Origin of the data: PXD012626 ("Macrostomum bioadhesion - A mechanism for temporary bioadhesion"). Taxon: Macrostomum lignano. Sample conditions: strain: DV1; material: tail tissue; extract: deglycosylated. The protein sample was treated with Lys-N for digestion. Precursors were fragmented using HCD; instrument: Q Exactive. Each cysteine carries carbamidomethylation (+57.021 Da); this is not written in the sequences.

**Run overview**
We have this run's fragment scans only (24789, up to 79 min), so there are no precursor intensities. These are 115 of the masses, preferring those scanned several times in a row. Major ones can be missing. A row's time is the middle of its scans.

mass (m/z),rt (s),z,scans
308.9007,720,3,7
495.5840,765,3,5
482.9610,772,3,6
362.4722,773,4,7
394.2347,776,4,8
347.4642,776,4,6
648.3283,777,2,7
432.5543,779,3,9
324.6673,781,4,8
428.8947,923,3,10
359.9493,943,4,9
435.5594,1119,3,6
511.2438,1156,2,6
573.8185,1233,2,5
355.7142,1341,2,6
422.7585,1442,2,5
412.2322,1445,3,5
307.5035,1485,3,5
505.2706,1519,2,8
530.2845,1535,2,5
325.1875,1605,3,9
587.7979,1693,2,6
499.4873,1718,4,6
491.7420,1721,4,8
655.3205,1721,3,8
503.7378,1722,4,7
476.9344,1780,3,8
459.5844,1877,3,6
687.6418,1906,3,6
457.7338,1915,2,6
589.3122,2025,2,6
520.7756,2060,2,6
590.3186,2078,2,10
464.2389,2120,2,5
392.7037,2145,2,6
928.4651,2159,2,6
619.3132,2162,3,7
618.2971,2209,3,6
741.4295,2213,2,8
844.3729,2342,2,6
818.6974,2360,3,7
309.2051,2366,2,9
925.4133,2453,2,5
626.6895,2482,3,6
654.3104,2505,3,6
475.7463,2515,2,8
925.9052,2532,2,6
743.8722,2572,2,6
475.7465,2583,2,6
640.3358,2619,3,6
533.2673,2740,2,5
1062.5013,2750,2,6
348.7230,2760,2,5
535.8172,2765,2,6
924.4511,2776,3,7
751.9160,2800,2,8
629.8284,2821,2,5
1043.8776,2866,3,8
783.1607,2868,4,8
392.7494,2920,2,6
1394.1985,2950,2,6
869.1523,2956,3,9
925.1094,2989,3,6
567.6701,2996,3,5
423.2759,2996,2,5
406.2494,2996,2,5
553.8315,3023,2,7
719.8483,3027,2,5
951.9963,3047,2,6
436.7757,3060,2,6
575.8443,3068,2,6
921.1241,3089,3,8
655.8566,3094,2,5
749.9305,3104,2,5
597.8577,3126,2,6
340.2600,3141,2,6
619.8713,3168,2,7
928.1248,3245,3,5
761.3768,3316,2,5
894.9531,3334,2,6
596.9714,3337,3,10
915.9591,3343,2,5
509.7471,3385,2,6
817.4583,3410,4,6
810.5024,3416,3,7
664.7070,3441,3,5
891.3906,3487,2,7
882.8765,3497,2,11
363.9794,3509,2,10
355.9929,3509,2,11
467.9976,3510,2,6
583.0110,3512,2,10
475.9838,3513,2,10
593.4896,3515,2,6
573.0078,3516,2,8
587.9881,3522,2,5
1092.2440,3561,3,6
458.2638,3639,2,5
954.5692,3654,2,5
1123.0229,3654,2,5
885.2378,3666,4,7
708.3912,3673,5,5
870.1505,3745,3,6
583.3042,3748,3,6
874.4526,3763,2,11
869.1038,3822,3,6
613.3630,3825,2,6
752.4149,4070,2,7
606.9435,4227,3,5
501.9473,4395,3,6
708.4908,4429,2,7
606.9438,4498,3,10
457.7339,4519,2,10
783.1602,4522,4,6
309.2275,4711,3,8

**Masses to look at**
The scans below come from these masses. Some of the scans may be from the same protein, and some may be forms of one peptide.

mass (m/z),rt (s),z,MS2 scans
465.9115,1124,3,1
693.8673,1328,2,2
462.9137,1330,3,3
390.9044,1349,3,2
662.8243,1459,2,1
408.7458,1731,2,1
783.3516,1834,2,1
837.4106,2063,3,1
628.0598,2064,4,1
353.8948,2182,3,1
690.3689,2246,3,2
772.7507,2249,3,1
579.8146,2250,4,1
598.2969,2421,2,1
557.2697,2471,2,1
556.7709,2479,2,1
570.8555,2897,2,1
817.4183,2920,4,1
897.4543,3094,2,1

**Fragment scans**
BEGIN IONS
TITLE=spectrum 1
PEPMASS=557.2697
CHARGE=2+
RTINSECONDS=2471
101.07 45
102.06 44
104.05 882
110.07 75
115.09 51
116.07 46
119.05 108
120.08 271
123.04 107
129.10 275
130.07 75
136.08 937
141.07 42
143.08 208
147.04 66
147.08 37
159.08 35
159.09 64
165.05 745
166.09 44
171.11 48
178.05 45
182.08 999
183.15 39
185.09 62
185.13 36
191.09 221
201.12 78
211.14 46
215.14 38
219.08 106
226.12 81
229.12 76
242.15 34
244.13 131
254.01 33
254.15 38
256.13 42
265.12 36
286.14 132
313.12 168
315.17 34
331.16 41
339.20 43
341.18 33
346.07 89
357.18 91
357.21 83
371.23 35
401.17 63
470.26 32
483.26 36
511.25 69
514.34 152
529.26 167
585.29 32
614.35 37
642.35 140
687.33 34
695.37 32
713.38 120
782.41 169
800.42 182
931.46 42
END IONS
Proposed peptide: KDIGDLASMY with an M+1 precursor - very strong, 99%
From: Aconitate hydratase, mitochondrial (A0A1I8GD75)
Annotated peaks:
104.05 → immonium M
136.08 → immonium Y
141.07 → int. AS-H2O
159.08 → int. AS
171.11 → int. IG
182.08 → y1
185.13 → int. LA
191.09 → int. SM-CO
201.12 → int. DI-CO
219.08 → int. SM
226.12 → b2-H2O
229.12 → int. DI
244.13 → b2
256.13 → b5-H2O^2+
286.14 → int. DIG
313.12 → y2
339.20 → b3-H2O
357.18 → int. GDLA
357.21 → b3
401.17 → int. DIGD
511.25 → b5-H2O
529.26 → b5
614.35 → a6
642.35 → b6
695.37 → b7-H2O
713.38 → b7
782.41 → b8-H2O
800.42 → b8
931.46 → b9

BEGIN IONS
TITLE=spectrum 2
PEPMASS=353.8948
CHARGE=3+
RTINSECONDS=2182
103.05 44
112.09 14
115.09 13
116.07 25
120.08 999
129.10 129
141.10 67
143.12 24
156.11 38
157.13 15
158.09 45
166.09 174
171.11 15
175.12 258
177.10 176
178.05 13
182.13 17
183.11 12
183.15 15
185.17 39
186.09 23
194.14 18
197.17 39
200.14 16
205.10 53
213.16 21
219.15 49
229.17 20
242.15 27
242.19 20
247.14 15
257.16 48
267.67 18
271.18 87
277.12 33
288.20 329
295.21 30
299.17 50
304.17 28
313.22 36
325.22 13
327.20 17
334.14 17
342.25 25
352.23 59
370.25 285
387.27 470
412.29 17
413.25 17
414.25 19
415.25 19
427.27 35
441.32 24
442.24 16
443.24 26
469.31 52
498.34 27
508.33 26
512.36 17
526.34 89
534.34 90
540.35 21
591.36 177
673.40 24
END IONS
Proposed peptide: KAIGVGFVLR - very strong, 99%
From: Cytosolic fatty-acid binding proteins domain-containing protein (BOX15_Mlig012300g1, A0A267DM55)
Annotated peaks:
112.09 → immonium R-NH3
120.08 → immonium F
143.12 → int. IG-CO
158.09 → y1-NH3
171.11 → int. IG
175.12 → y1
177.10 → int. GF-CO
182.13 → b2-H2O
183.11 → b2-NH3
185.17 → int. VL-CO
194.14 → y3^2+
200.14 → b2
205.10 → int. GF
213.16 → int. VL
219.15 → int. FV-CO
242.15 → int. AIG
247.14 → int. FV
267.67 → y4^2+
271.18 → y2-NH3
288.20 → y2
295.21 → b3-H2O
304.17 → int. VGF
313.22 → b3
327.20 → int. IGVG
342.25 → a4
352.23 → b4-H2O
370.25 → b4
387.27 → y3
441.32 → a5
469.31 → b5
498.34 → a6
508.33 → b6-H2O
526.34 → b6
534.34 → y4
591.36 → y5
673.40 → b7

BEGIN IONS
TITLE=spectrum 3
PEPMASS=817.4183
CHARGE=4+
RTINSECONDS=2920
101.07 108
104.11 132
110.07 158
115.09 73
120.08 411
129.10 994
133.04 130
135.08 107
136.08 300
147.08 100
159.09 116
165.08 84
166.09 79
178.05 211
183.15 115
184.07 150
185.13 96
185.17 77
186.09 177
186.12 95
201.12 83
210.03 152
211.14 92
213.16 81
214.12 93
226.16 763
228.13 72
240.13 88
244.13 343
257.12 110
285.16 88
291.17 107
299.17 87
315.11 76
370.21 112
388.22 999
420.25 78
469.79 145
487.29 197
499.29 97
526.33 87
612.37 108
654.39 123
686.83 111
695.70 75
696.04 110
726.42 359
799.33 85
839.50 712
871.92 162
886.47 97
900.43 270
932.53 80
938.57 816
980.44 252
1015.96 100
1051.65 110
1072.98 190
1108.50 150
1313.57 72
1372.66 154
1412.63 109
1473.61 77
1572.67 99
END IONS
Proposed peptide: KALADIGGIVLANACGPCIGQWDRQDVPKGS - very strong, 99%
From: Aconitate hydratase, mitochondrial (A0A1I8GD75)
Annotated peaks:
101.07 → immonium Q
133.04 → immonium C(cam)
159.09 → immonium W
185.13 → int. AL
185.17 → int. IV-CO
186.09 → int. AN
186.12 → int. KG
213.16 → int. IV
226.16 → int. PK
228.13 → int. IGG
257.12 → int. ANA
291.17 → y3
299.17 → int. LAN
315.11 → int. CGP
370.21 → y4-H2O
388.22 → y4
420.25 → b9^2+
469.79 → b10^2+
487.29 → y5
499.29 → b5
526.33 → b11^2+
612.37 → b6
654.39 → b14^2+
686.83 → y12^2+
726.42 → b8
839.50 → b9
871.92 → y15^2+
886.47 → y8
900.43 → y16^2+
938.57 → b10
980.44 → y17^2+
1015.96 → y18^2+
1051.65 → b11
1072.98 → y19^2+
1108.50 → y20^2+
1372.66 → y12

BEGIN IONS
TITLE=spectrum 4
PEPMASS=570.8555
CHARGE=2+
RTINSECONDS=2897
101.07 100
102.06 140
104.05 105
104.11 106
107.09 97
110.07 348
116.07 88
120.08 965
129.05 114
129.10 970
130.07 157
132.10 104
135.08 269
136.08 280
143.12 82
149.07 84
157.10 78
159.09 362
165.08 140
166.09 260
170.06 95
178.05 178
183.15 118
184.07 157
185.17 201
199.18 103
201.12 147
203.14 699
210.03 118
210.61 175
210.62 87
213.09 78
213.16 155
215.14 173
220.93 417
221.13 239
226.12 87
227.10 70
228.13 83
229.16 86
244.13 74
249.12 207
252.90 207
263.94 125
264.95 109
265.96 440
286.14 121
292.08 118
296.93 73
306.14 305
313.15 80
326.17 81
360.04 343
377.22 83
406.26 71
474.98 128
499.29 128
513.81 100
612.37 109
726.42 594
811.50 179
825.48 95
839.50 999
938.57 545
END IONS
Against scan 3, the neutral mass is about 2125.95 Da lighter. The peaks in common include scan 3's b5, b6, b8, b9 and b10.
Proposed peptide: KALADIGGIVLA - strong, 90%
From: Aconitate hydratase, mitochondrial (A0A1I8GD75)
Annotated peaks:
203.14 → y2
228.13 → int. IGG
286.14 → int. DIG
499.29 → b5
612.37 → b6
726.42 → b8
811.50 → a9
839.50 → b9
938.57 → b10

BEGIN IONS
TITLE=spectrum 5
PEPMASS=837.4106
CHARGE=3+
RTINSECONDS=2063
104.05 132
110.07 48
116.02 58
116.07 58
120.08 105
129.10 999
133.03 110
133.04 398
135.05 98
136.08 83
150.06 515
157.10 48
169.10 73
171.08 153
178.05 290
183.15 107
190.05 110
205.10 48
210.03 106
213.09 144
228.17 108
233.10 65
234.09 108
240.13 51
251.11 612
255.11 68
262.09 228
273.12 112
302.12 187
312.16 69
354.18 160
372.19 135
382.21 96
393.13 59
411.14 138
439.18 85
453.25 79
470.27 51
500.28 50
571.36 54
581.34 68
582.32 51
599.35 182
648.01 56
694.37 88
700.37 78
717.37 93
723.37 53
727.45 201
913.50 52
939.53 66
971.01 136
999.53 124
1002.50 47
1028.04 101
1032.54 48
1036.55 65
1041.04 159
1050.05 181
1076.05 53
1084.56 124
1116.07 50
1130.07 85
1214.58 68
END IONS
Proposed peptide: KVGNTVKPDVQFLRNEDGTCTM with an M+1 precursor - very strong, 99%
From: Cytosolic fatty-acid binding proteins domain-containing protein (BOX15_Mlig012300g1, A0A267DM55)
Annotated peaks:
104.05 → immonium M
120.08 → immonium F
133.04 → immonium C(cam)
150.06 → y1
228.17 → b2
233.10 → y2-H2O
251.11 → y2
255.11 → int. GNT-H2O
273.12 → int. GNT
312.16 → int. PDV
372.19 → int. VGNT
382.21 → b4-NH3
393.13 → y3-H2O
411.14 → y3
470.27 → b9^2+
500.28 → b5
571.36 → a6
581.34 → b6-H2O
582.32 → b6-NH3
599.35 → b6
700.37 → int. PDVQFL
727.45 → b7
913.50 → b16^2+
939.53 → b9
971.01 → b17^2+
999.53 → b18^2+
1041.04 → b19-H2O^2+
1050.05 → b19^2+
1130.07 → b20^2+

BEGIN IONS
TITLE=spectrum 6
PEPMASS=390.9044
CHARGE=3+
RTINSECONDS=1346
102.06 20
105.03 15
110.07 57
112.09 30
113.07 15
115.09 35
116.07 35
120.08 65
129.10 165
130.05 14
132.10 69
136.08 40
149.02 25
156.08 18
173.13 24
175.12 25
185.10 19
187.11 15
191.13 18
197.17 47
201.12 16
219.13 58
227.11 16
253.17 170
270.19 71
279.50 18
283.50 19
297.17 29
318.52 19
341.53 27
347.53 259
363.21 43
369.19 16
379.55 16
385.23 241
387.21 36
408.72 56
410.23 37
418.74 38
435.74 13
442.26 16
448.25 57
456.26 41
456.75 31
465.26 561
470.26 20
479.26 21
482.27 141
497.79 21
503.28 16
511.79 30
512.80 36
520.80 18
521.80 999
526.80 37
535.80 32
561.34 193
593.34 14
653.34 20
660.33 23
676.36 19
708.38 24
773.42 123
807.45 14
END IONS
Proposed peptide: KIRPDSRVSL - very strong, 99%
From: Aconitate hydratase, mitochondrial (A0A1I8GD75)
Annotated peaks:
112.09 → immonium R-NH3
132.10 → y1
187.11 → int. VS
191.13 → b3-NH3^2+
201.12 → y2-H2O
219.13 → y2
270.19 → int. IR
297.17 → b5-NH3^2+
369.19 → int. RPD
385.23 → p-NH3^3+
387.21 → y7^2+
418.74 → b7-NH3^2+
456.26 → y8-H2O^2+
456.75 → y8-NH3^2+
465.26 → y8^2+
482.27 → int. IRPD
511.79 → b9-NH3^2+
512.80 → y9-H2O^2+
521.80 → y9^2+
561.34 → y5
593.34 → b5-NH3
676.36 → y6
773.42 → y7

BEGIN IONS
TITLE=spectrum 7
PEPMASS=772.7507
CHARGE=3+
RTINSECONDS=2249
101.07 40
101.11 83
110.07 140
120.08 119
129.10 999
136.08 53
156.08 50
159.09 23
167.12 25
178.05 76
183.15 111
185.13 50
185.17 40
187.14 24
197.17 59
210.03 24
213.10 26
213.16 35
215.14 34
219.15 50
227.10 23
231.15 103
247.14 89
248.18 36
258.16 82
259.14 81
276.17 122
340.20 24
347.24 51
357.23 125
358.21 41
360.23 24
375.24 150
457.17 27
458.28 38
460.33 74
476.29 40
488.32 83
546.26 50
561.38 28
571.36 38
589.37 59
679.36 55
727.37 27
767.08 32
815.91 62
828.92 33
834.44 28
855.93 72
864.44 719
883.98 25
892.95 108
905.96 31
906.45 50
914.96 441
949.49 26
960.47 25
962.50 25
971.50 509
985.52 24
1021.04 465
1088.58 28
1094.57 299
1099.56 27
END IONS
Proposed peptide: KFVITPGSEQIRATIERDGQA - strong, 90%
From: Aconitate hydratase, mitochondrial (A0A1I8GD75)
Annotated peaks:
101.07 → immonium Q
101.11 → a1
120.08 → immonium F
185.17 → int. VI-CO
187.14 → int. IT-CO
213.16 → int. VI
215.14 → int. IT
219.15 → int. FV-CO
247.14 → int. FV
248.18 → a2
258.16 → b2-H2O
259.14 → b2-NH3
276.17 → b2
347.24 → a3
357.23 → b3-H2O
358.21 → b3-NH3
360.23 → int. FVI
375.24 → b3
460.33 → a4
488.32 → b4
546.26 → y5
561.38 → a5
571.36 → b5-H2O
589.37 → b5
679.36 → y12^2+
767.08 → p-NH3^3+
815.91 → y15^2+
855.93 → y16-NH3^2+
864.44 → y16^2+
905.96 → y17-H2O^2+
906.45 → y17-NH3^2+
914.96 → y17^2+
960.47 → y9
962.50 → y18-H2O^2+
971.50 → y18^2+
1021.04 → y19^2+
1094.57 → y20^2+
1099.56 → y10-NH3

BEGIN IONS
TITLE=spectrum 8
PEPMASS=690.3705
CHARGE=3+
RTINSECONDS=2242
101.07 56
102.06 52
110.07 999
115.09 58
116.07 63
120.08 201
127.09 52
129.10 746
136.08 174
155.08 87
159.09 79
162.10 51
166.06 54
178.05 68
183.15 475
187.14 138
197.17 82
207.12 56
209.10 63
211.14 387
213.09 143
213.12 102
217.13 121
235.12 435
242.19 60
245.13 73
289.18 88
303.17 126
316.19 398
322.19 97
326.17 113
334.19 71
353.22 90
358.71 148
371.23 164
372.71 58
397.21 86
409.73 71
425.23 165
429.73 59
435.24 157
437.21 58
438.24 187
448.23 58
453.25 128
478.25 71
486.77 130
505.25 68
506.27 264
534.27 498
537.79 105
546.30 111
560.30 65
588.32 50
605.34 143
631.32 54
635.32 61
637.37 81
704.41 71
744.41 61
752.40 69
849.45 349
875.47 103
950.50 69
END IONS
Proposed peptide: KLEPHVNGPFTPDLAHPIS - very strong, 99%
From: Aconitate hydratase, mitochondrial (A0A1I8GD75)
Annotated peaks:
102.06 → immonium E
110.07 → immonium H
120.08 → immonium F
127.09 → int. GP-CO
155.08 → int. GP
183.15 → int. PI-CO
207.12 → int. PH-CO
209.10 → int. AH
211.14 → int. PI
213.09 → int. PD
217.13 → int. PF-CO
235.12 → int. PH
242.19 → b2
245.13 → int. PF
303.17 → b5^2+
316.19 → y3
322.19 → int. LAH
326.17 → int. PDL
334.19 → int. PHV
353.22 → b3-H2O
371.23 → b3
397.21 → int. PDLA
409.73 → b7^2+
425.23 → y8^2+
429.73 → b8-NH3^2+
435.24 → y4-H2O
437.21 → int. DLAH
438.24 → b8^2+
448.23 → int. PHVN
453.25 → y4
478.25 → b9-NH3^2+
486.77 → b9^2+
505.25 → int. PHVNG
506.27 → y5-H2O
534.27 → int. PDLAH
560.30 → b10^2+
588.32 → b5-NH3
605.34 → b5
631.32 → int. PDLAHP
637.37 → y6
704.41 → b6
752.40 → y7
849.45 → y8
875.47 → b8
950.50 → y9

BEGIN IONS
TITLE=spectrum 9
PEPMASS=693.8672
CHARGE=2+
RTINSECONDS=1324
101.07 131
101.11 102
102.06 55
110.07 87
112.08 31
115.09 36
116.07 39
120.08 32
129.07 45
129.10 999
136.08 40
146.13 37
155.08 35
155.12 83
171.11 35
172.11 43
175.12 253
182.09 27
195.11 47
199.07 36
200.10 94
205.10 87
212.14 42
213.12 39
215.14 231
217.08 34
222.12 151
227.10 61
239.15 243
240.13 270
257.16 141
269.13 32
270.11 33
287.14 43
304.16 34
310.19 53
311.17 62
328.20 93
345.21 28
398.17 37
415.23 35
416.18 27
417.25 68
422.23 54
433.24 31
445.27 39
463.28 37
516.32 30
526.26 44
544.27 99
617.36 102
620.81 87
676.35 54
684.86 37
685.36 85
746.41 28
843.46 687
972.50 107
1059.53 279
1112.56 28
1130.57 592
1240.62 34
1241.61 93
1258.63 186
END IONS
Proposed peptide: KQASEPETVIER - very strong, 99%
From: Cytosolic fatty-acid binding proteins domain-containing protein (BOX15_Mlig012300g1, A0A267DM55)
Annotated peaks:
101.07 → immonium Q
101.11 → a1
102.06 → immonium E
172.11 → int. QA-CO
175.12 → y1
199.07 → int. SE-H2O
200.10 → int. QA
217.08 → int. SE
227.10 → int. EP
239.15 → b2-H2O
240.13 → b2-NH3
257.16 → b2
287.14 → y2-NH3
304.16 → y2
310.19 → b3-H2O
311.17 → b3-NH3
328.20 → b3
415.23 → b4
416.18 → int. QASE
417.25 → y3
422.23 → y7^2+
516.32 → y4
526.26 → b5-H2O
544.27 → b5
617.36 → y5
620.81 → y11-H2O^2+
684.86 → p-H2O^2+
685.36 → p-NH3^2+
746.41 → y6
843.46 → y7
972.50 → y8
1059.53 → y9
1112.56 → y10-H2O
1130.57 → y10
1240.62 → y11-H2O
1241.61 → y11-NH3
1258.63 → y11

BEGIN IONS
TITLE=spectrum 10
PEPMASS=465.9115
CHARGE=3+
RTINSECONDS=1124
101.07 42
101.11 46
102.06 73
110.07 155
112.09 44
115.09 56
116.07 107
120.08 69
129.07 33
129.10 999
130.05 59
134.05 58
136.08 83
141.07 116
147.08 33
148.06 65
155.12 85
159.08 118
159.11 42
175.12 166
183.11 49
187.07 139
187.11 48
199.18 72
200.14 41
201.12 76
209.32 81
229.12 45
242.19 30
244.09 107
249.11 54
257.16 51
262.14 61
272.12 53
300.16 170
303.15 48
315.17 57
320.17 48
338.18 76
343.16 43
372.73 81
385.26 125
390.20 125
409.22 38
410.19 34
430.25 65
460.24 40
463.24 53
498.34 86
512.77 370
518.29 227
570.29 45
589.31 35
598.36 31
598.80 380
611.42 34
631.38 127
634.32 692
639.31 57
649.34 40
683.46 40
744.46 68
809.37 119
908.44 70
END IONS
Proposed peptide: KAGDVVCTRAYR - very strong, 99%
From: Cytosolic fatty-acid binding proteins domain-containing protein (BOX15_Mlig012300g1, A0A267DM55)
Annotated peaks:
101.11 → a1
112.09 → immonium R-NH3
136.08 → immonium Y
175.12 → y1
183.11 → b2-NH3
200.14 → b2
244.09 → int. AGD
257.16 → b3
272.12 → int. GDV
320.17 → y2-H2O
338.18 → y2
343.16 → int. AGDV
409.22 → y3
460.24 → p-NH3^3+
463.24 → y7^2+
512.77 → y8^2+
570.29 → y9^2+
598.80 → y10^2+
634.32 → y11^2+
649.34 → y5-NH3
809.37 → y6-NH3
908.44 → y7-NH3

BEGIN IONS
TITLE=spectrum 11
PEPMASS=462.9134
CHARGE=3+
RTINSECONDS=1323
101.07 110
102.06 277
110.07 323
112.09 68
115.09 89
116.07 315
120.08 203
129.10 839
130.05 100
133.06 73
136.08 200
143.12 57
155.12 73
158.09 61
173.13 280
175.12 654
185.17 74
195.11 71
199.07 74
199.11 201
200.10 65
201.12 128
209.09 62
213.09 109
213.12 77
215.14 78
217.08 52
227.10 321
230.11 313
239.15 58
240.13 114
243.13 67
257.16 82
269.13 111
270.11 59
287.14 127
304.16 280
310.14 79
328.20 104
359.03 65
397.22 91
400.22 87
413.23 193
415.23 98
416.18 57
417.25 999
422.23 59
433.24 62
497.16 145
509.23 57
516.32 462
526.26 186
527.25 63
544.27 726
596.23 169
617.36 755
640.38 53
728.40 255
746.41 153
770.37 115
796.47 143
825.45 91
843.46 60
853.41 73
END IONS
Same neutral mass as scan 9, at another charge and at about the same time. Shared peaks include that scan's y1, y2, y3, y4, y5, y6, y7 and y7^2+.
Proposed peptide: KQASEPETVIER - very strong, 99%
From: Cytosolic fatty-acid binding proteins domain-containing protein (BOX15_Mlig012300g1, A0A267DM55)
Annotated peaks:
101.07 → immonium Q
102.06 → immonium E
112.09 → immonium R-NH3
158.09 → y1-NH3
173.13 → int. TV-CO
175.12 → y1
199.07 → int. SE-H2O
199.11 → int. EP-CO
200.10 → int. QA
201.12 → int. TV
209.09 → int. EP-H2O
215.14 → int. IE-CO
217.08 → int. SE
227.10 → int. EP
239.15 → b2-H2O
240.13 → b2-NH3
243.13 → int. IE
257.16 → b2
287.14 → y2-NH3
304.16 → y2
328.20 → b3
397.22 → b4-H2O
400.22 → y3-NH3
413.23 → y7-H2O^2+
415.23 → b4
416.18 → int. QASE
417.25 → y3
422.23 → y7^2+
516.32 → y4
526.26 → b5-H2O
527.25 → b5-NH3
544.27 → b5
617.36 → y5
728.40 → y6-H2O
746.41 → y6
770.37 → b7
825.45 → y7-H2O
843.46 → y7
853.41 → b8-H2O

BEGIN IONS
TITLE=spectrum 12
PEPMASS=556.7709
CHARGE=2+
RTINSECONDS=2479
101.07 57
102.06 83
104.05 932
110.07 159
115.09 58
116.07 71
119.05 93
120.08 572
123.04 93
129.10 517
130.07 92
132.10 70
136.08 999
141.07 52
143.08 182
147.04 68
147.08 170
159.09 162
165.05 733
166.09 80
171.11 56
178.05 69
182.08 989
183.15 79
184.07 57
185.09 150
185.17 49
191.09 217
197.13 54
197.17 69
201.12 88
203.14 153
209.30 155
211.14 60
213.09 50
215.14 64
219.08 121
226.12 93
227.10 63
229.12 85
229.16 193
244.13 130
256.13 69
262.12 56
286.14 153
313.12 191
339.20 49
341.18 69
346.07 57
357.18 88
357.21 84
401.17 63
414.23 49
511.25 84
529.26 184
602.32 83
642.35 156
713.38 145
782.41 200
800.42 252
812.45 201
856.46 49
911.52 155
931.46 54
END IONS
Proposed peptide: KDIGDLASMY - very strong, 99%
From: Aconitate hydratase, mitochondrial (A0A1I8GD75)
Annotated peaks:
104.05 → immonium M
136.08 → immonium Y
171.11 → int. IG
182.08 → y1
191.09 → int. SM-CO
201.12 → int. DI-CO
219.08 → int. SM
226.12 → b2-H2O
227.10 → b2-NH3
229.12 → int. DI
244.13 → b2
256.13 → b5-H2O^2+
286.14 → int. DIG
313.12 → y2
339.20 → b3-H2O
357.18 → int. GDLA
357.21 → b3
401.17 → int. DIGD
414.23 → b4
511.25 → b5-H2O
529.26 → b5
642.35 → b6
713.38 → b7
782.41 → b8-H2O
800.42 → b8
931.46 → b9

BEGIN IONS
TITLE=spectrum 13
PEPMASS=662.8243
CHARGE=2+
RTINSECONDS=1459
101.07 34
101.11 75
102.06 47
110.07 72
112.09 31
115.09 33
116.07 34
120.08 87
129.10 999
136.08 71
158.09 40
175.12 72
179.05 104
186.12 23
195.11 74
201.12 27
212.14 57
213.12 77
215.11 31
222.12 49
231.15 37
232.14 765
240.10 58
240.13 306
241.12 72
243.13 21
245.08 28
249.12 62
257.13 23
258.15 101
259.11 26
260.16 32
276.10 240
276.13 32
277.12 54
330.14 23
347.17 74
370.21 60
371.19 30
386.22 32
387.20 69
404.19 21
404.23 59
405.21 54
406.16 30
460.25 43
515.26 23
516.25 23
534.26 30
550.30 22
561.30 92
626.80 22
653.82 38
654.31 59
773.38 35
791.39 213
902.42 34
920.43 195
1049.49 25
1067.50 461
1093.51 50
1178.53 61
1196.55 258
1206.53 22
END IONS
Proposed peptide: KEFEETTIDGR - very strong, 99%
From: Cytosolic fatty-acid binding proteins domain-containing protein (BOX15_Mlig012300g1, A0A267DM55)
Annotated peaks:
101.11 → a1
102.06 → immonium E
112.09 → immonium R-NH3
120.08 → immonium F
158.09 → y1-NH3
175.12 → y1
215.11 → y2-NH3
232.14 → y2
240.13 → b2-H2O
241.12 → b2-NH3
249.12 → int. EF-CO
258.15 → b2
259.11 → int. EF-H2O
277.12 → int. EF
330.14 → y3-NH3
347.17 → y3
387.20 → b3-H2O
405.21 → b3
406.16 → int. EFE
460.25 → y4
516.25 → b4-H2O
534.26 → b4
561.30 → y5
653.82 → p-H2O^2+
654.31 → p-NH3^2+
773.38 → y7-H2O
791.39 → y7
902.42 → y8-H2O
920.43 → y8
1049.49 → y9-H2O
1067.50 → y9
1093.51 → b9
1178.53 → y10-H2O
1196.55 → y10

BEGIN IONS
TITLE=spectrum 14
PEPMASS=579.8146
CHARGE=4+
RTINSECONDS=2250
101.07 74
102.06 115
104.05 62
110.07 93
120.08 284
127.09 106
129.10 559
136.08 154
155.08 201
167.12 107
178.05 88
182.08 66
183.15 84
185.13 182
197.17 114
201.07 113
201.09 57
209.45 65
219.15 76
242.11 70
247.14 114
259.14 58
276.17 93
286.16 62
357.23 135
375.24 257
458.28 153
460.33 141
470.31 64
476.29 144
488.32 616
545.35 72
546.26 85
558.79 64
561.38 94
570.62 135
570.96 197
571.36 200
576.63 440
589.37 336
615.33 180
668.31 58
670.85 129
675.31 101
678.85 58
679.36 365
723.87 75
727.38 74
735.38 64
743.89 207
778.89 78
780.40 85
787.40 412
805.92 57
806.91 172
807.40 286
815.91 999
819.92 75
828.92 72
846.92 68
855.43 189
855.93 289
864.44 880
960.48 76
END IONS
Same neutral mass as scan 7, in a different charge state and at about the same time. Shared peaks include that scan's b3, b4, b5, y5, y9, y12^2+, y15^2+ and y16^2+.
Proposed peptide: KFVITPGSEQIRATIERDGQA - very strong, 99%
From: Aconitate hydratase, mitochondrial (A0A1I8GD75)
Annotated peaks:
101.07 → immonium Q
102.06 → immonium E
120.08 → immonium F
127.09 → int. PG-CO
155.08 → int. PG
201.09 → y2-NH3
219.15 → int. FV-CO
242.11 → int. PGS
247.14 → int. FV
259.14 → b2-NH3
276.17 → b2
357.23 → b3-H2O
375.24 → b3
460.33 → a4
470.31 → b4-H2O
488.32 → b4
546.26 → y5
558.79 → y10^2+
561.38 → a5
571.36 → b5-H2O
576.63 → y16^3+
589.37 → b5
615.33 → y11^2+
670.85 → y12-NH3^2+
675.31 → y6
679.36 → y12^2+
735.38 → y13-NH3^2+
743.89 → y13^2+
778.89 → y14-NH3^2+
787.40 → y14^2+
806.91 → y15-H2O^2+
807.40 → y15-NH3^2+
815.91 → y15^2+
855.43 → y16-H2O^2+
855.93 → y16-NH3^2+
864.44 → y16^2+
960.48 → y9

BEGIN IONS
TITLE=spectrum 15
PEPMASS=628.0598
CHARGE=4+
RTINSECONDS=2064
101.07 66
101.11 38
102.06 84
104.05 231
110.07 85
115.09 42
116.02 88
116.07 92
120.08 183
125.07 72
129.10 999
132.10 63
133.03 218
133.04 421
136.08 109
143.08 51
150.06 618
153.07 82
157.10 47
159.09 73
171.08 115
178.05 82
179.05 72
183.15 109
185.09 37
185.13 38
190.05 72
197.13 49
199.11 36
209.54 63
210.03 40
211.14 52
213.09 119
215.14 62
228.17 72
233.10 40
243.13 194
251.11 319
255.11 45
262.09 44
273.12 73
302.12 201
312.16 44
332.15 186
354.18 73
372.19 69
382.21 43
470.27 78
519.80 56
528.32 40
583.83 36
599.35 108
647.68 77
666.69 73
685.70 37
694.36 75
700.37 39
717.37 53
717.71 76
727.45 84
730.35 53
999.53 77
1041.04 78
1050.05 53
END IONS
Proposed peptide: KVGNTVKPDVQFLRNEDGTCTM - very strong, 99%
From: Cytosolic fatty-acid binding proteins domain-containing protein (BOX15_Mlig012300g1, A0A267DM55)
Annotated peaks:
101.07 → immonium Q
101.11 → a1
102.06 → immonium E
104.05 → immonium M
120.08 → immonium F
133.04 → immonium C(cam)
150.06 → y1
211.14 → b2-NH3
228.17 → b2
233.10 → y2-H2O
251.11 → y2
255.11 → int. GNT-H2O
273.12 → int. GNT
312.16 → int. PDV
372.19 → int. VGNT
382.21 → b4-NH3
470.27 → b9^2+
519.80 → b10^2+
583.83 → b11^2+
599.35 → b6
647.68 → b17^3+
666.69 → b18^3+
700.37 → b19^3+
727.45 → b7
999.53 → b18^2+
1041.04 → b19-H2O^2+
1050.05 → b19^2+

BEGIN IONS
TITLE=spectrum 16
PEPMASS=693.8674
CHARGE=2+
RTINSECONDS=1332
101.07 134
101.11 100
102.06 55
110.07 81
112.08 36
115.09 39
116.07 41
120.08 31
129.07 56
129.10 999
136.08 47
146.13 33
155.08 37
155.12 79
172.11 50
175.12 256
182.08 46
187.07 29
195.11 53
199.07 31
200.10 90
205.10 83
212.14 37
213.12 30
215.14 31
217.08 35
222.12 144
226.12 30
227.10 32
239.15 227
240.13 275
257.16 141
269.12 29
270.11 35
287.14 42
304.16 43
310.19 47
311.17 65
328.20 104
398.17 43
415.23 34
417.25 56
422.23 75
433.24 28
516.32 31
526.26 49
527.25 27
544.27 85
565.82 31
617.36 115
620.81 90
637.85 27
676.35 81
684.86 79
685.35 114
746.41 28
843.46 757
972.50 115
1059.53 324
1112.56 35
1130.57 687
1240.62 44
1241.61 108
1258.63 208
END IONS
Same precursor as scan 9 and at about the same time. Shared peaks include that scan's y5, y6, y7, y7^2+, y8, y9, y10 and y11.
Proposed peptide: KQASEPETVIER - very strong, 99%
From: Cytosolic fatty-acid binding proteins domain-containing protein (BOX15_Mlig012300g1, A0A267DM55)
Annotated peaks:
101.07 → immonium Q
101.11 → a1
102.06 → immonium E
172.11 → int. QA-CO
175.12 → y1
199.07 → int. SE-H2O
200.10 → int. QA
217.08 → int. SE
227.10 → int. EP
239.15 → b2-H2O
240.13 → b2-NH3
257.16 → b2
287.14 → y2-NH3
304.16 → y2
310.19 → b3-H2O
311.17 → b3-NH3
328.20 → b3
415.23 → b4
417.25 → y3
422.23 → y7^2+
516.32 → y4
526.26 → b5-H2O
527.25 → b5-NH3
544.27 → b5
617.36 → y5
620.81 → y11-H2O^2+
684.86 → p-H2O^2+
685.35 → p-NH3^2+
746.41 → y6
843.46 → y7
972.50 → y8
1059.53 → y9
1112.56 → y10-H2O
1130.57 → y10
1240.62 → y11-H2O
1241.61 → y11-NH3
1258.63 → y11

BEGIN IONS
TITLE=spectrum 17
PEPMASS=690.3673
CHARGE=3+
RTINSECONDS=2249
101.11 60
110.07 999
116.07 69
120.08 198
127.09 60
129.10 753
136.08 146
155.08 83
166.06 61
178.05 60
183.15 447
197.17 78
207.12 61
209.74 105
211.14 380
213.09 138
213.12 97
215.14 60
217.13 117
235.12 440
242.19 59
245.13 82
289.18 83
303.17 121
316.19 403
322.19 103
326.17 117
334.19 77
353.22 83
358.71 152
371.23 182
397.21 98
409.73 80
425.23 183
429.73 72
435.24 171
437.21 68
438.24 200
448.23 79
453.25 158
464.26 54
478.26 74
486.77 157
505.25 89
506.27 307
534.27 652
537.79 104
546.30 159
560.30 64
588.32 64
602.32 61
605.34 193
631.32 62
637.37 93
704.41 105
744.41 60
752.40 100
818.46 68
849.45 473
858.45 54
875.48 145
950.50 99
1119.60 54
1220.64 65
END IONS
The same precursor as scan 8 and at about the same time. Recurring here: that scan's b10^2+, y3, y4, y6, y7, y8, y8^2+ and y9.
Proposed peptide: KLEPHVNGPFTPDLAHPIS - very strong, 99%
From: Aconitate hydratase, mitochondrial (A0A1I8GD75)
Annotated peaks:
101.11 → a1
110.07 → immonium H
120.08 → immonium F
127.09 → int. GP-CO
155.08 → int. GP
183.15 → int. PI-CO
207.12 → int. PH-CO
211.14 → int. PI
213.09 → int. PD
217.13 → int. PF-CO
235.12 → int. PH
242.19 → b2
245.13 → int. PF
303.17 → b5^2+
316.19 → y3
322.19 → int. LAH
326.17 → int. PDL
334.19 → int. PHV
353.22 → b3-H2O
371.23 → b3
397.21 → int. PDLA
409.73 → b7^2+
425.23 → y8^2+
429.73 → b8-NH3^2+
435.24 → y4-H2O
437.21 → int. DLAH
438.24 → b8^2+
448.23 → int. PHVN
453.25 → y4
478.26 → b9-NH3^2+
486.77 → b9^2+
505.25 → int. PHVNG
506.27 → y5-H2O
534.27 → int. PDLAH
560.30 → b10^2+
588.32 → b5-NH3
602.32 → b11-NH3^2+
605.34 → b5
631.32 → int. PDLAHP
637.37 → y6
704.41 → b6
752.40 → y7
818.46 → b7
849.45 → y8
858.45 → b8-NH3
875.48 → b8
950.50 → y9
1119.60 → b10
1220.64 → b11

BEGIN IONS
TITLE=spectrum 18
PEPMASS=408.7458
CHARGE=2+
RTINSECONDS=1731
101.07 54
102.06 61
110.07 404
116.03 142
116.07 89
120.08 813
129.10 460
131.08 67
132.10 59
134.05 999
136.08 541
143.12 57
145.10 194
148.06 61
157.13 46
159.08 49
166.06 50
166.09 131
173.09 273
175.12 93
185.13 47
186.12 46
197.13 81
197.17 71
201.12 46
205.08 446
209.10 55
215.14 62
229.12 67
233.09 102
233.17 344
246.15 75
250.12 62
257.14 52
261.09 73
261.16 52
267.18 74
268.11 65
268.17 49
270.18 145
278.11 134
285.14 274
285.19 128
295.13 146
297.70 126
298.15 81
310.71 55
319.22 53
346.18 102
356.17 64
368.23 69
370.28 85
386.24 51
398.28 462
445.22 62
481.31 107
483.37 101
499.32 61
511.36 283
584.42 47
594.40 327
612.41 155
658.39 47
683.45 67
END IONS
Proposed peptide: KGVLLTAD - very strong, 99%
From: Aconitate hydratase, mitochondrial (A0A1I8GD75)
Annotated peaks:
116.03 → y1-H2O
134.05 → y1
186.12 → b2
205.08 → y2
267.18 → b3-H2O
268.17 → b3-NH3
270.18 → int. GVL
285.19 → b3
297.70 → b6-H2O^2+
370.28 → a4
398.28 → b4
483.37 → a5
511.36 → b5
584.42 → a6
594.40 → b6-H2O
612.41 → b6
683.45 → b7

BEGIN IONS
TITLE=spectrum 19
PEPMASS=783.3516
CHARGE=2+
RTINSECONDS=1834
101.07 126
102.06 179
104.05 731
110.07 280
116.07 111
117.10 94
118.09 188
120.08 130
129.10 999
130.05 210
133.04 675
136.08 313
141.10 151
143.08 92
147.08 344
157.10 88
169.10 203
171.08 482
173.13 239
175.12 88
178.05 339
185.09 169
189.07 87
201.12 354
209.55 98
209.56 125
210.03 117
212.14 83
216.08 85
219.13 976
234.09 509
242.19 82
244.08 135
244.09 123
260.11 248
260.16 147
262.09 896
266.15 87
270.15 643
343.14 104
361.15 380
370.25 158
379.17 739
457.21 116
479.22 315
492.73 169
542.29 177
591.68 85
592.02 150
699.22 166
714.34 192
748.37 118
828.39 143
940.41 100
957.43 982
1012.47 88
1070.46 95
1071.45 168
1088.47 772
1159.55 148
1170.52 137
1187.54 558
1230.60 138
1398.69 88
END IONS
Proposed peptide: KLQGDGDNEMVCTV - very strong, 99%
From: Cytosolic fatty-acid binding proteins domain-containing protein (BOX15_Mlig012300g1, A0A267DM55)
Annotated peaks:
101.07 → immonium Q
102.06 → immonium E
104.05 → immonium M
118.09 → y1
133.04 → immonium C(cam)
201.12 → y2-H2O
219.13 → y2
234.09 → int. CT-CO
242.19 → b2
244.08 → int. CT-H2O
244.09 → int. NE
260.11 → int. VC
262.09 → int. CT
361.15 → y3-H2O
370.25 → b3
379.17 → y3
479.22 → b9^2+
542.29 → b5
714.34 → b7
828.39 → b8
940.41 → b9-NH3
957.43 → b9
1070.46 → b10-H2O
1071.45 → b10-NH3
1088.47 → b10
1159.55 → a11
1170.52 → b11-NH3
1187.54 → b11

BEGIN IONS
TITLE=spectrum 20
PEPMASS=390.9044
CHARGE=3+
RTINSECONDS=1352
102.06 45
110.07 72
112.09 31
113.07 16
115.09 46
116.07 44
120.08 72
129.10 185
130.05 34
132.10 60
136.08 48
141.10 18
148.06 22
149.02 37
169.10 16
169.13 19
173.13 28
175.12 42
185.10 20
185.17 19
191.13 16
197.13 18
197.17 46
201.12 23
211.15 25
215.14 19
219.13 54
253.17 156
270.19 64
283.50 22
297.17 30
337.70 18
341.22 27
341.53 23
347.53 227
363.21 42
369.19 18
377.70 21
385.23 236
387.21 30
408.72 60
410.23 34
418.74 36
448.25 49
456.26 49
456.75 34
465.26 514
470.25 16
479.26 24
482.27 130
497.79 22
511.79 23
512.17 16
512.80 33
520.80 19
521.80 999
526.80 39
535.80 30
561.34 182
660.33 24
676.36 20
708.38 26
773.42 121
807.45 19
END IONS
The same precursor as scan 6 and at about the same time. The peaks in common include that scan's y1, y2, y5, y6, y7, y7^2+, y8^2+ and y9^2+.
Proposed peptide: KIRPDSRVSL - very strong, 99%
From: Aconitate hydratase, mitochondrial (A0A1I8GD75)
Annotated peaks:
112.09 → immonium R-NH3
132.10 → y1
191.13 → b3-NH3^2+
201.12 → y2-H2O
219.13 → y2
270.19 → int. IR
297.17 → b5-NH3^2+
369.19 → int. RPD
385.23 → p-NH3^3+
387.21 → y7^2+
418.74 → b7-NH3^2+
456.26 → y8-H2O^2+
456.75 → y8-NH3^2+
465.26 → y8^2+
482.27 → int. IRPD
511.79 → b9-NH3^2+
512.80 → y9-H2O^2+
521.80 → y9^2+
561.34 → y5
676.36 → y6
773.42 → y7

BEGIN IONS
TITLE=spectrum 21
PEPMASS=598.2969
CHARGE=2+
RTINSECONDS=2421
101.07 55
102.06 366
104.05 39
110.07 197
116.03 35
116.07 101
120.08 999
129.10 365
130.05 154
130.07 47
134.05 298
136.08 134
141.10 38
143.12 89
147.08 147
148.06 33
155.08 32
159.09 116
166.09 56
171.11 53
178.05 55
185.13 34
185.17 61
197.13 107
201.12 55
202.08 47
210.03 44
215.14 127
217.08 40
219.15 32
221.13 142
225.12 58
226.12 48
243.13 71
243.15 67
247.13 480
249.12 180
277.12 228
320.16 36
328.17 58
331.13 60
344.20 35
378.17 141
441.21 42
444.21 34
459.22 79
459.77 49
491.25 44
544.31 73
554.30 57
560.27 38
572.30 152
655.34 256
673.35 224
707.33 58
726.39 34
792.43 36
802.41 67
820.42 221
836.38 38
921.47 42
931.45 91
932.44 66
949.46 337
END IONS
Proposed peptide: KNSEITFELD - very strong, 99%
From: Cytosolic fatty-acid binding proteins domain-containing protein (BOX15_Mlig012300g1, A0A267DM55)
Annotated peaks:
102.06 → immonium E
116.03 → y1-H2O
120.08 → immonium F
134.05 → y1
197.13 → int. IT-H2O
202.08 → int. NS
215.14 → int. IT
217.08 → int. SE
221.13 → int. TF-CO
225.12 → int. EI-H2O
226.12 → b2-NH3
243.13 → int. EI
243.15 → b2
247.13 → y2
249.12 → int. TF
277.12 → int. FE
328.17 → b6-H2O^2+
331.13 → int. NSE
378.17 → int. TFE
441.21 → b4-H2O
444.21 → int. NSEI
459.22 → b4
491.25 → int. EITF
544.31 → a5
554.30 → b5-H2O
572.30 → b5
655.34 → b6-H2O
673.35 → b6
792.43 → a7
802.41 → b7-H2O
820.42 → b7
921.47 → a8
931.45 → b8-H2O
932.44 → b8-NH3
949.46 → b8

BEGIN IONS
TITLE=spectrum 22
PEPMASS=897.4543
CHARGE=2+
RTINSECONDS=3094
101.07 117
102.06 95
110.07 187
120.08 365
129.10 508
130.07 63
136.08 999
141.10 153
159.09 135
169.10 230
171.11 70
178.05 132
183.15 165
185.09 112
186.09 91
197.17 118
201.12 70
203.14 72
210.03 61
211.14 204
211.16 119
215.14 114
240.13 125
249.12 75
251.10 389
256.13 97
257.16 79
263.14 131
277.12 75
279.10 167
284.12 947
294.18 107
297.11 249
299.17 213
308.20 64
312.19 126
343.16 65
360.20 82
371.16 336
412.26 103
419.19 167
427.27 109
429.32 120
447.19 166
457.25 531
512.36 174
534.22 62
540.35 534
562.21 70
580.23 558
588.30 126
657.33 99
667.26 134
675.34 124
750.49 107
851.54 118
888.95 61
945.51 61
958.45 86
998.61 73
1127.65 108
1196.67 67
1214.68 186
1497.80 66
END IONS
Proposed peptide: KQGLLPLTFESPADYD - very strong, 99%
From: Aconitate hydratase, mitochondrial (A0A1I8GD75)
Annotated peaks:
101.07 → immonium Q
102.06 → immonium E
120.08 → immonium F
136.08 → immonium Y
240.13 → b2-NH3
256.13 → int. SPA
257.16 → b2
279.10 → y2-H2O
284.12 → int. PAD
294.18 → int. PLT-H2O
297.11 → y2
299.17 → int. QGL
312.19 → int. PLT
371.16 → int. SPAD
412.26 → int. QGLL
427.27 → b4
447.19 → int. PADY
512.36 → a5
540.35 → b5
562.21 → y5-H2O
580.23 → y5
588.30 → int. PLTFE
667.26 → y6
675.34 → int. PLTFES
750.49 → b7
851.54 → b8
998.61 → b9
1127.65 → b10
1196.67 → b11-H2O
1214.68 → b11
1497.80 → b14

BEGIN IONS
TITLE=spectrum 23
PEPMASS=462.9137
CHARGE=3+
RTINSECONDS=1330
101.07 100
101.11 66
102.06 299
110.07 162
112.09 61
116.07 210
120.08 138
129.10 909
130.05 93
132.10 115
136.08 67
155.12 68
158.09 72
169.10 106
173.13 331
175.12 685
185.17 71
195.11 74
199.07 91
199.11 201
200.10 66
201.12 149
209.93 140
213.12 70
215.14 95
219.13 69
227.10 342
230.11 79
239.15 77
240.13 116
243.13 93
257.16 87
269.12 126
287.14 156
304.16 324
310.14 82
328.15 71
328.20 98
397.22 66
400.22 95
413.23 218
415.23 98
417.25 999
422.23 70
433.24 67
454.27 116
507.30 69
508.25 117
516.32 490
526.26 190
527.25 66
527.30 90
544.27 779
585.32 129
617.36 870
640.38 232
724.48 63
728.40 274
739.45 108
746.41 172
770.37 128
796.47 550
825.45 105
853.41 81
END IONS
Same neutral mass as scan 9, in a different charge state and at about the same time. Shared peaks include scan 9's b5, y1, y2, y3, y4, y5, y6 and y7^2+.
Proposed peptide: KQASEPETVIER - very strong, 99%
From: Cytosolic fatty-acid binding proteins domain-containing protein (BOX15_Mlig012300g1, A0A267DM55)
Annotated peaks:
101.07 → immonium Q
101.11 → a1
102.06 → immonium E
112.09 → immonium R-NH3
158.09 → y1-NH3
173.13 → int. TV-CO
175.12 → y1
199.11 → int. EP-CO
200.10 → int. QA
201.12 → int. TV
215.14 → int. IE-CO
227.10 → int. EP
239.15 → b2-H2O
240.13 → b2-NH3
243.13 → int. IE
257.16 → b2
287.14 → y2-NH3
304.16 → y2
310.14 → int. PET-H2O
328.15 → int. PET
328.20 → b3
397.22 → b4-H2O
400.22 → y3-NH3
413.23 → y7-H2O^2+
415.23 → b4
417.25 → y3
422.23 → y7^2+
516.32 → y4
526.26 → b5-H2O
527.25 → b5-NH3
544.27 → b5
617.36 → y5
728.40 → y6-H2O
746.41 → y6
770.37 → b7
825.45 → y7-H2O
853.41 → b8-H2O

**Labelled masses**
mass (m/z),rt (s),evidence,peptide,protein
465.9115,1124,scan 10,KAGDVVCTRAYR,Cytosolic fatty-acid binding proteins domain-containing protein (A0A267DM55)
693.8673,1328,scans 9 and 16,KQASEPETVIER,Cytosolic fatty-acid binding proteins domain-containing protein (A0A267DM55)
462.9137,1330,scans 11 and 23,KQASEPETVIER,Cytosolic fatty-acid binding proteins domain-containing protein (A0A267DM55)
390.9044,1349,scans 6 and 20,KIRPDSRVSL,"Aconitate hydratase, mitochondrial (A0A1I8GD75)"
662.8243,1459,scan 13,KEFEETTIDGR,Cytosolic fatty-acid binding proteins domain-containing protein (A0A267DM55)
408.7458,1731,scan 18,KGVLLTAD,"Aconitate hydratase, mitochondrial (A0A1I8GD75)"
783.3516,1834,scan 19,KLQGDGDNEMVCTV,Cytosolic fatty-acid binding proteins domain-containing protein (A0A267DM55)
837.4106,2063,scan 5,KVGNTVKPDVQFLRNEDGTCTM with an M+1 precursor,Cytosolic fatty-acid binding proteins domain-containing protein (A0A267DM55)
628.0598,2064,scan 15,KVGNTVKPDVQFLRNEDGTCTM,Cytosolic fatty-acid binding proteins domain-containing protein (A0A267DM55)
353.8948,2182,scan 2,KAIGVGFVLR,Cytosolic fatty-acid binding proteins domain-containing protein (A0A267DM55)
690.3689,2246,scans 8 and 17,KLEPHVNGPFTPDLAHPIS,"Aconitate hydratase, mitochondrial (A0A1I8GD75)"
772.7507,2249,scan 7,KFVITPGSEQIRATIERDGQA,"Aconitate hydratase, mitochondrial (A0A1I8GD75)"
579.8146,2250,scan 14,KFVITPGSEQIRATIERDGQA,"Aconitate hydratase, mitochondrial (A0A1I8GD75)"
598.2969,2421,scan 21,KNSEITFELD,Cytosolic fatty-acid binding proteins domain-containing protein (A0A267DM55)
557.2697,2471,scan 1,KDIGDLASMY with an M+1 precursor,"Aconitate hydratase, mitochondrial (A0A1I8GD75)"
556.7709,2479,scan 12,KDIGDLASMY,"Aconitate hydratase, mitochondrial (A0A1I8GD75)"
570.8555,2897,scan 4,KALADIGGIVLA,"Aconitate hydratase, mitochondrial (A0A1I8GD75)"
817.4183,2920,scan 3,KALADIGGIVLANACGPCIGQWDRQDVPKGS,"Aconitate hydratase, mitochondrial (A0A1I8GD75)"
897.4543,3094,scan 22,KQGLLPLTFESPADYD,"Aconitate hydratase, mitochondrial (A0A1I8GD75)"

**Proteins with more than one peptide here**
- Scans 1, 3, 4, 6, 7, 8, 12, 14, 17, 18, 20 and 22: 8 peptides of Aconitate hydratase, mitochondrial (A0A1I8GD75). These scans cover residues 330-347, 362-380, 431-482 and 719-744 of its 800 residues.
- Scans 2, 5, 9, 10, 11, 13, 15, 16, 19, 21 and 23: 7 peptides of Cytosolic fatty-acid binding proteins domain-containing protein (BOX15_Mlig012300g1, A0A267DM55). These scans cover residues 21-52, 59-79 and 96-133 of its 138 residues.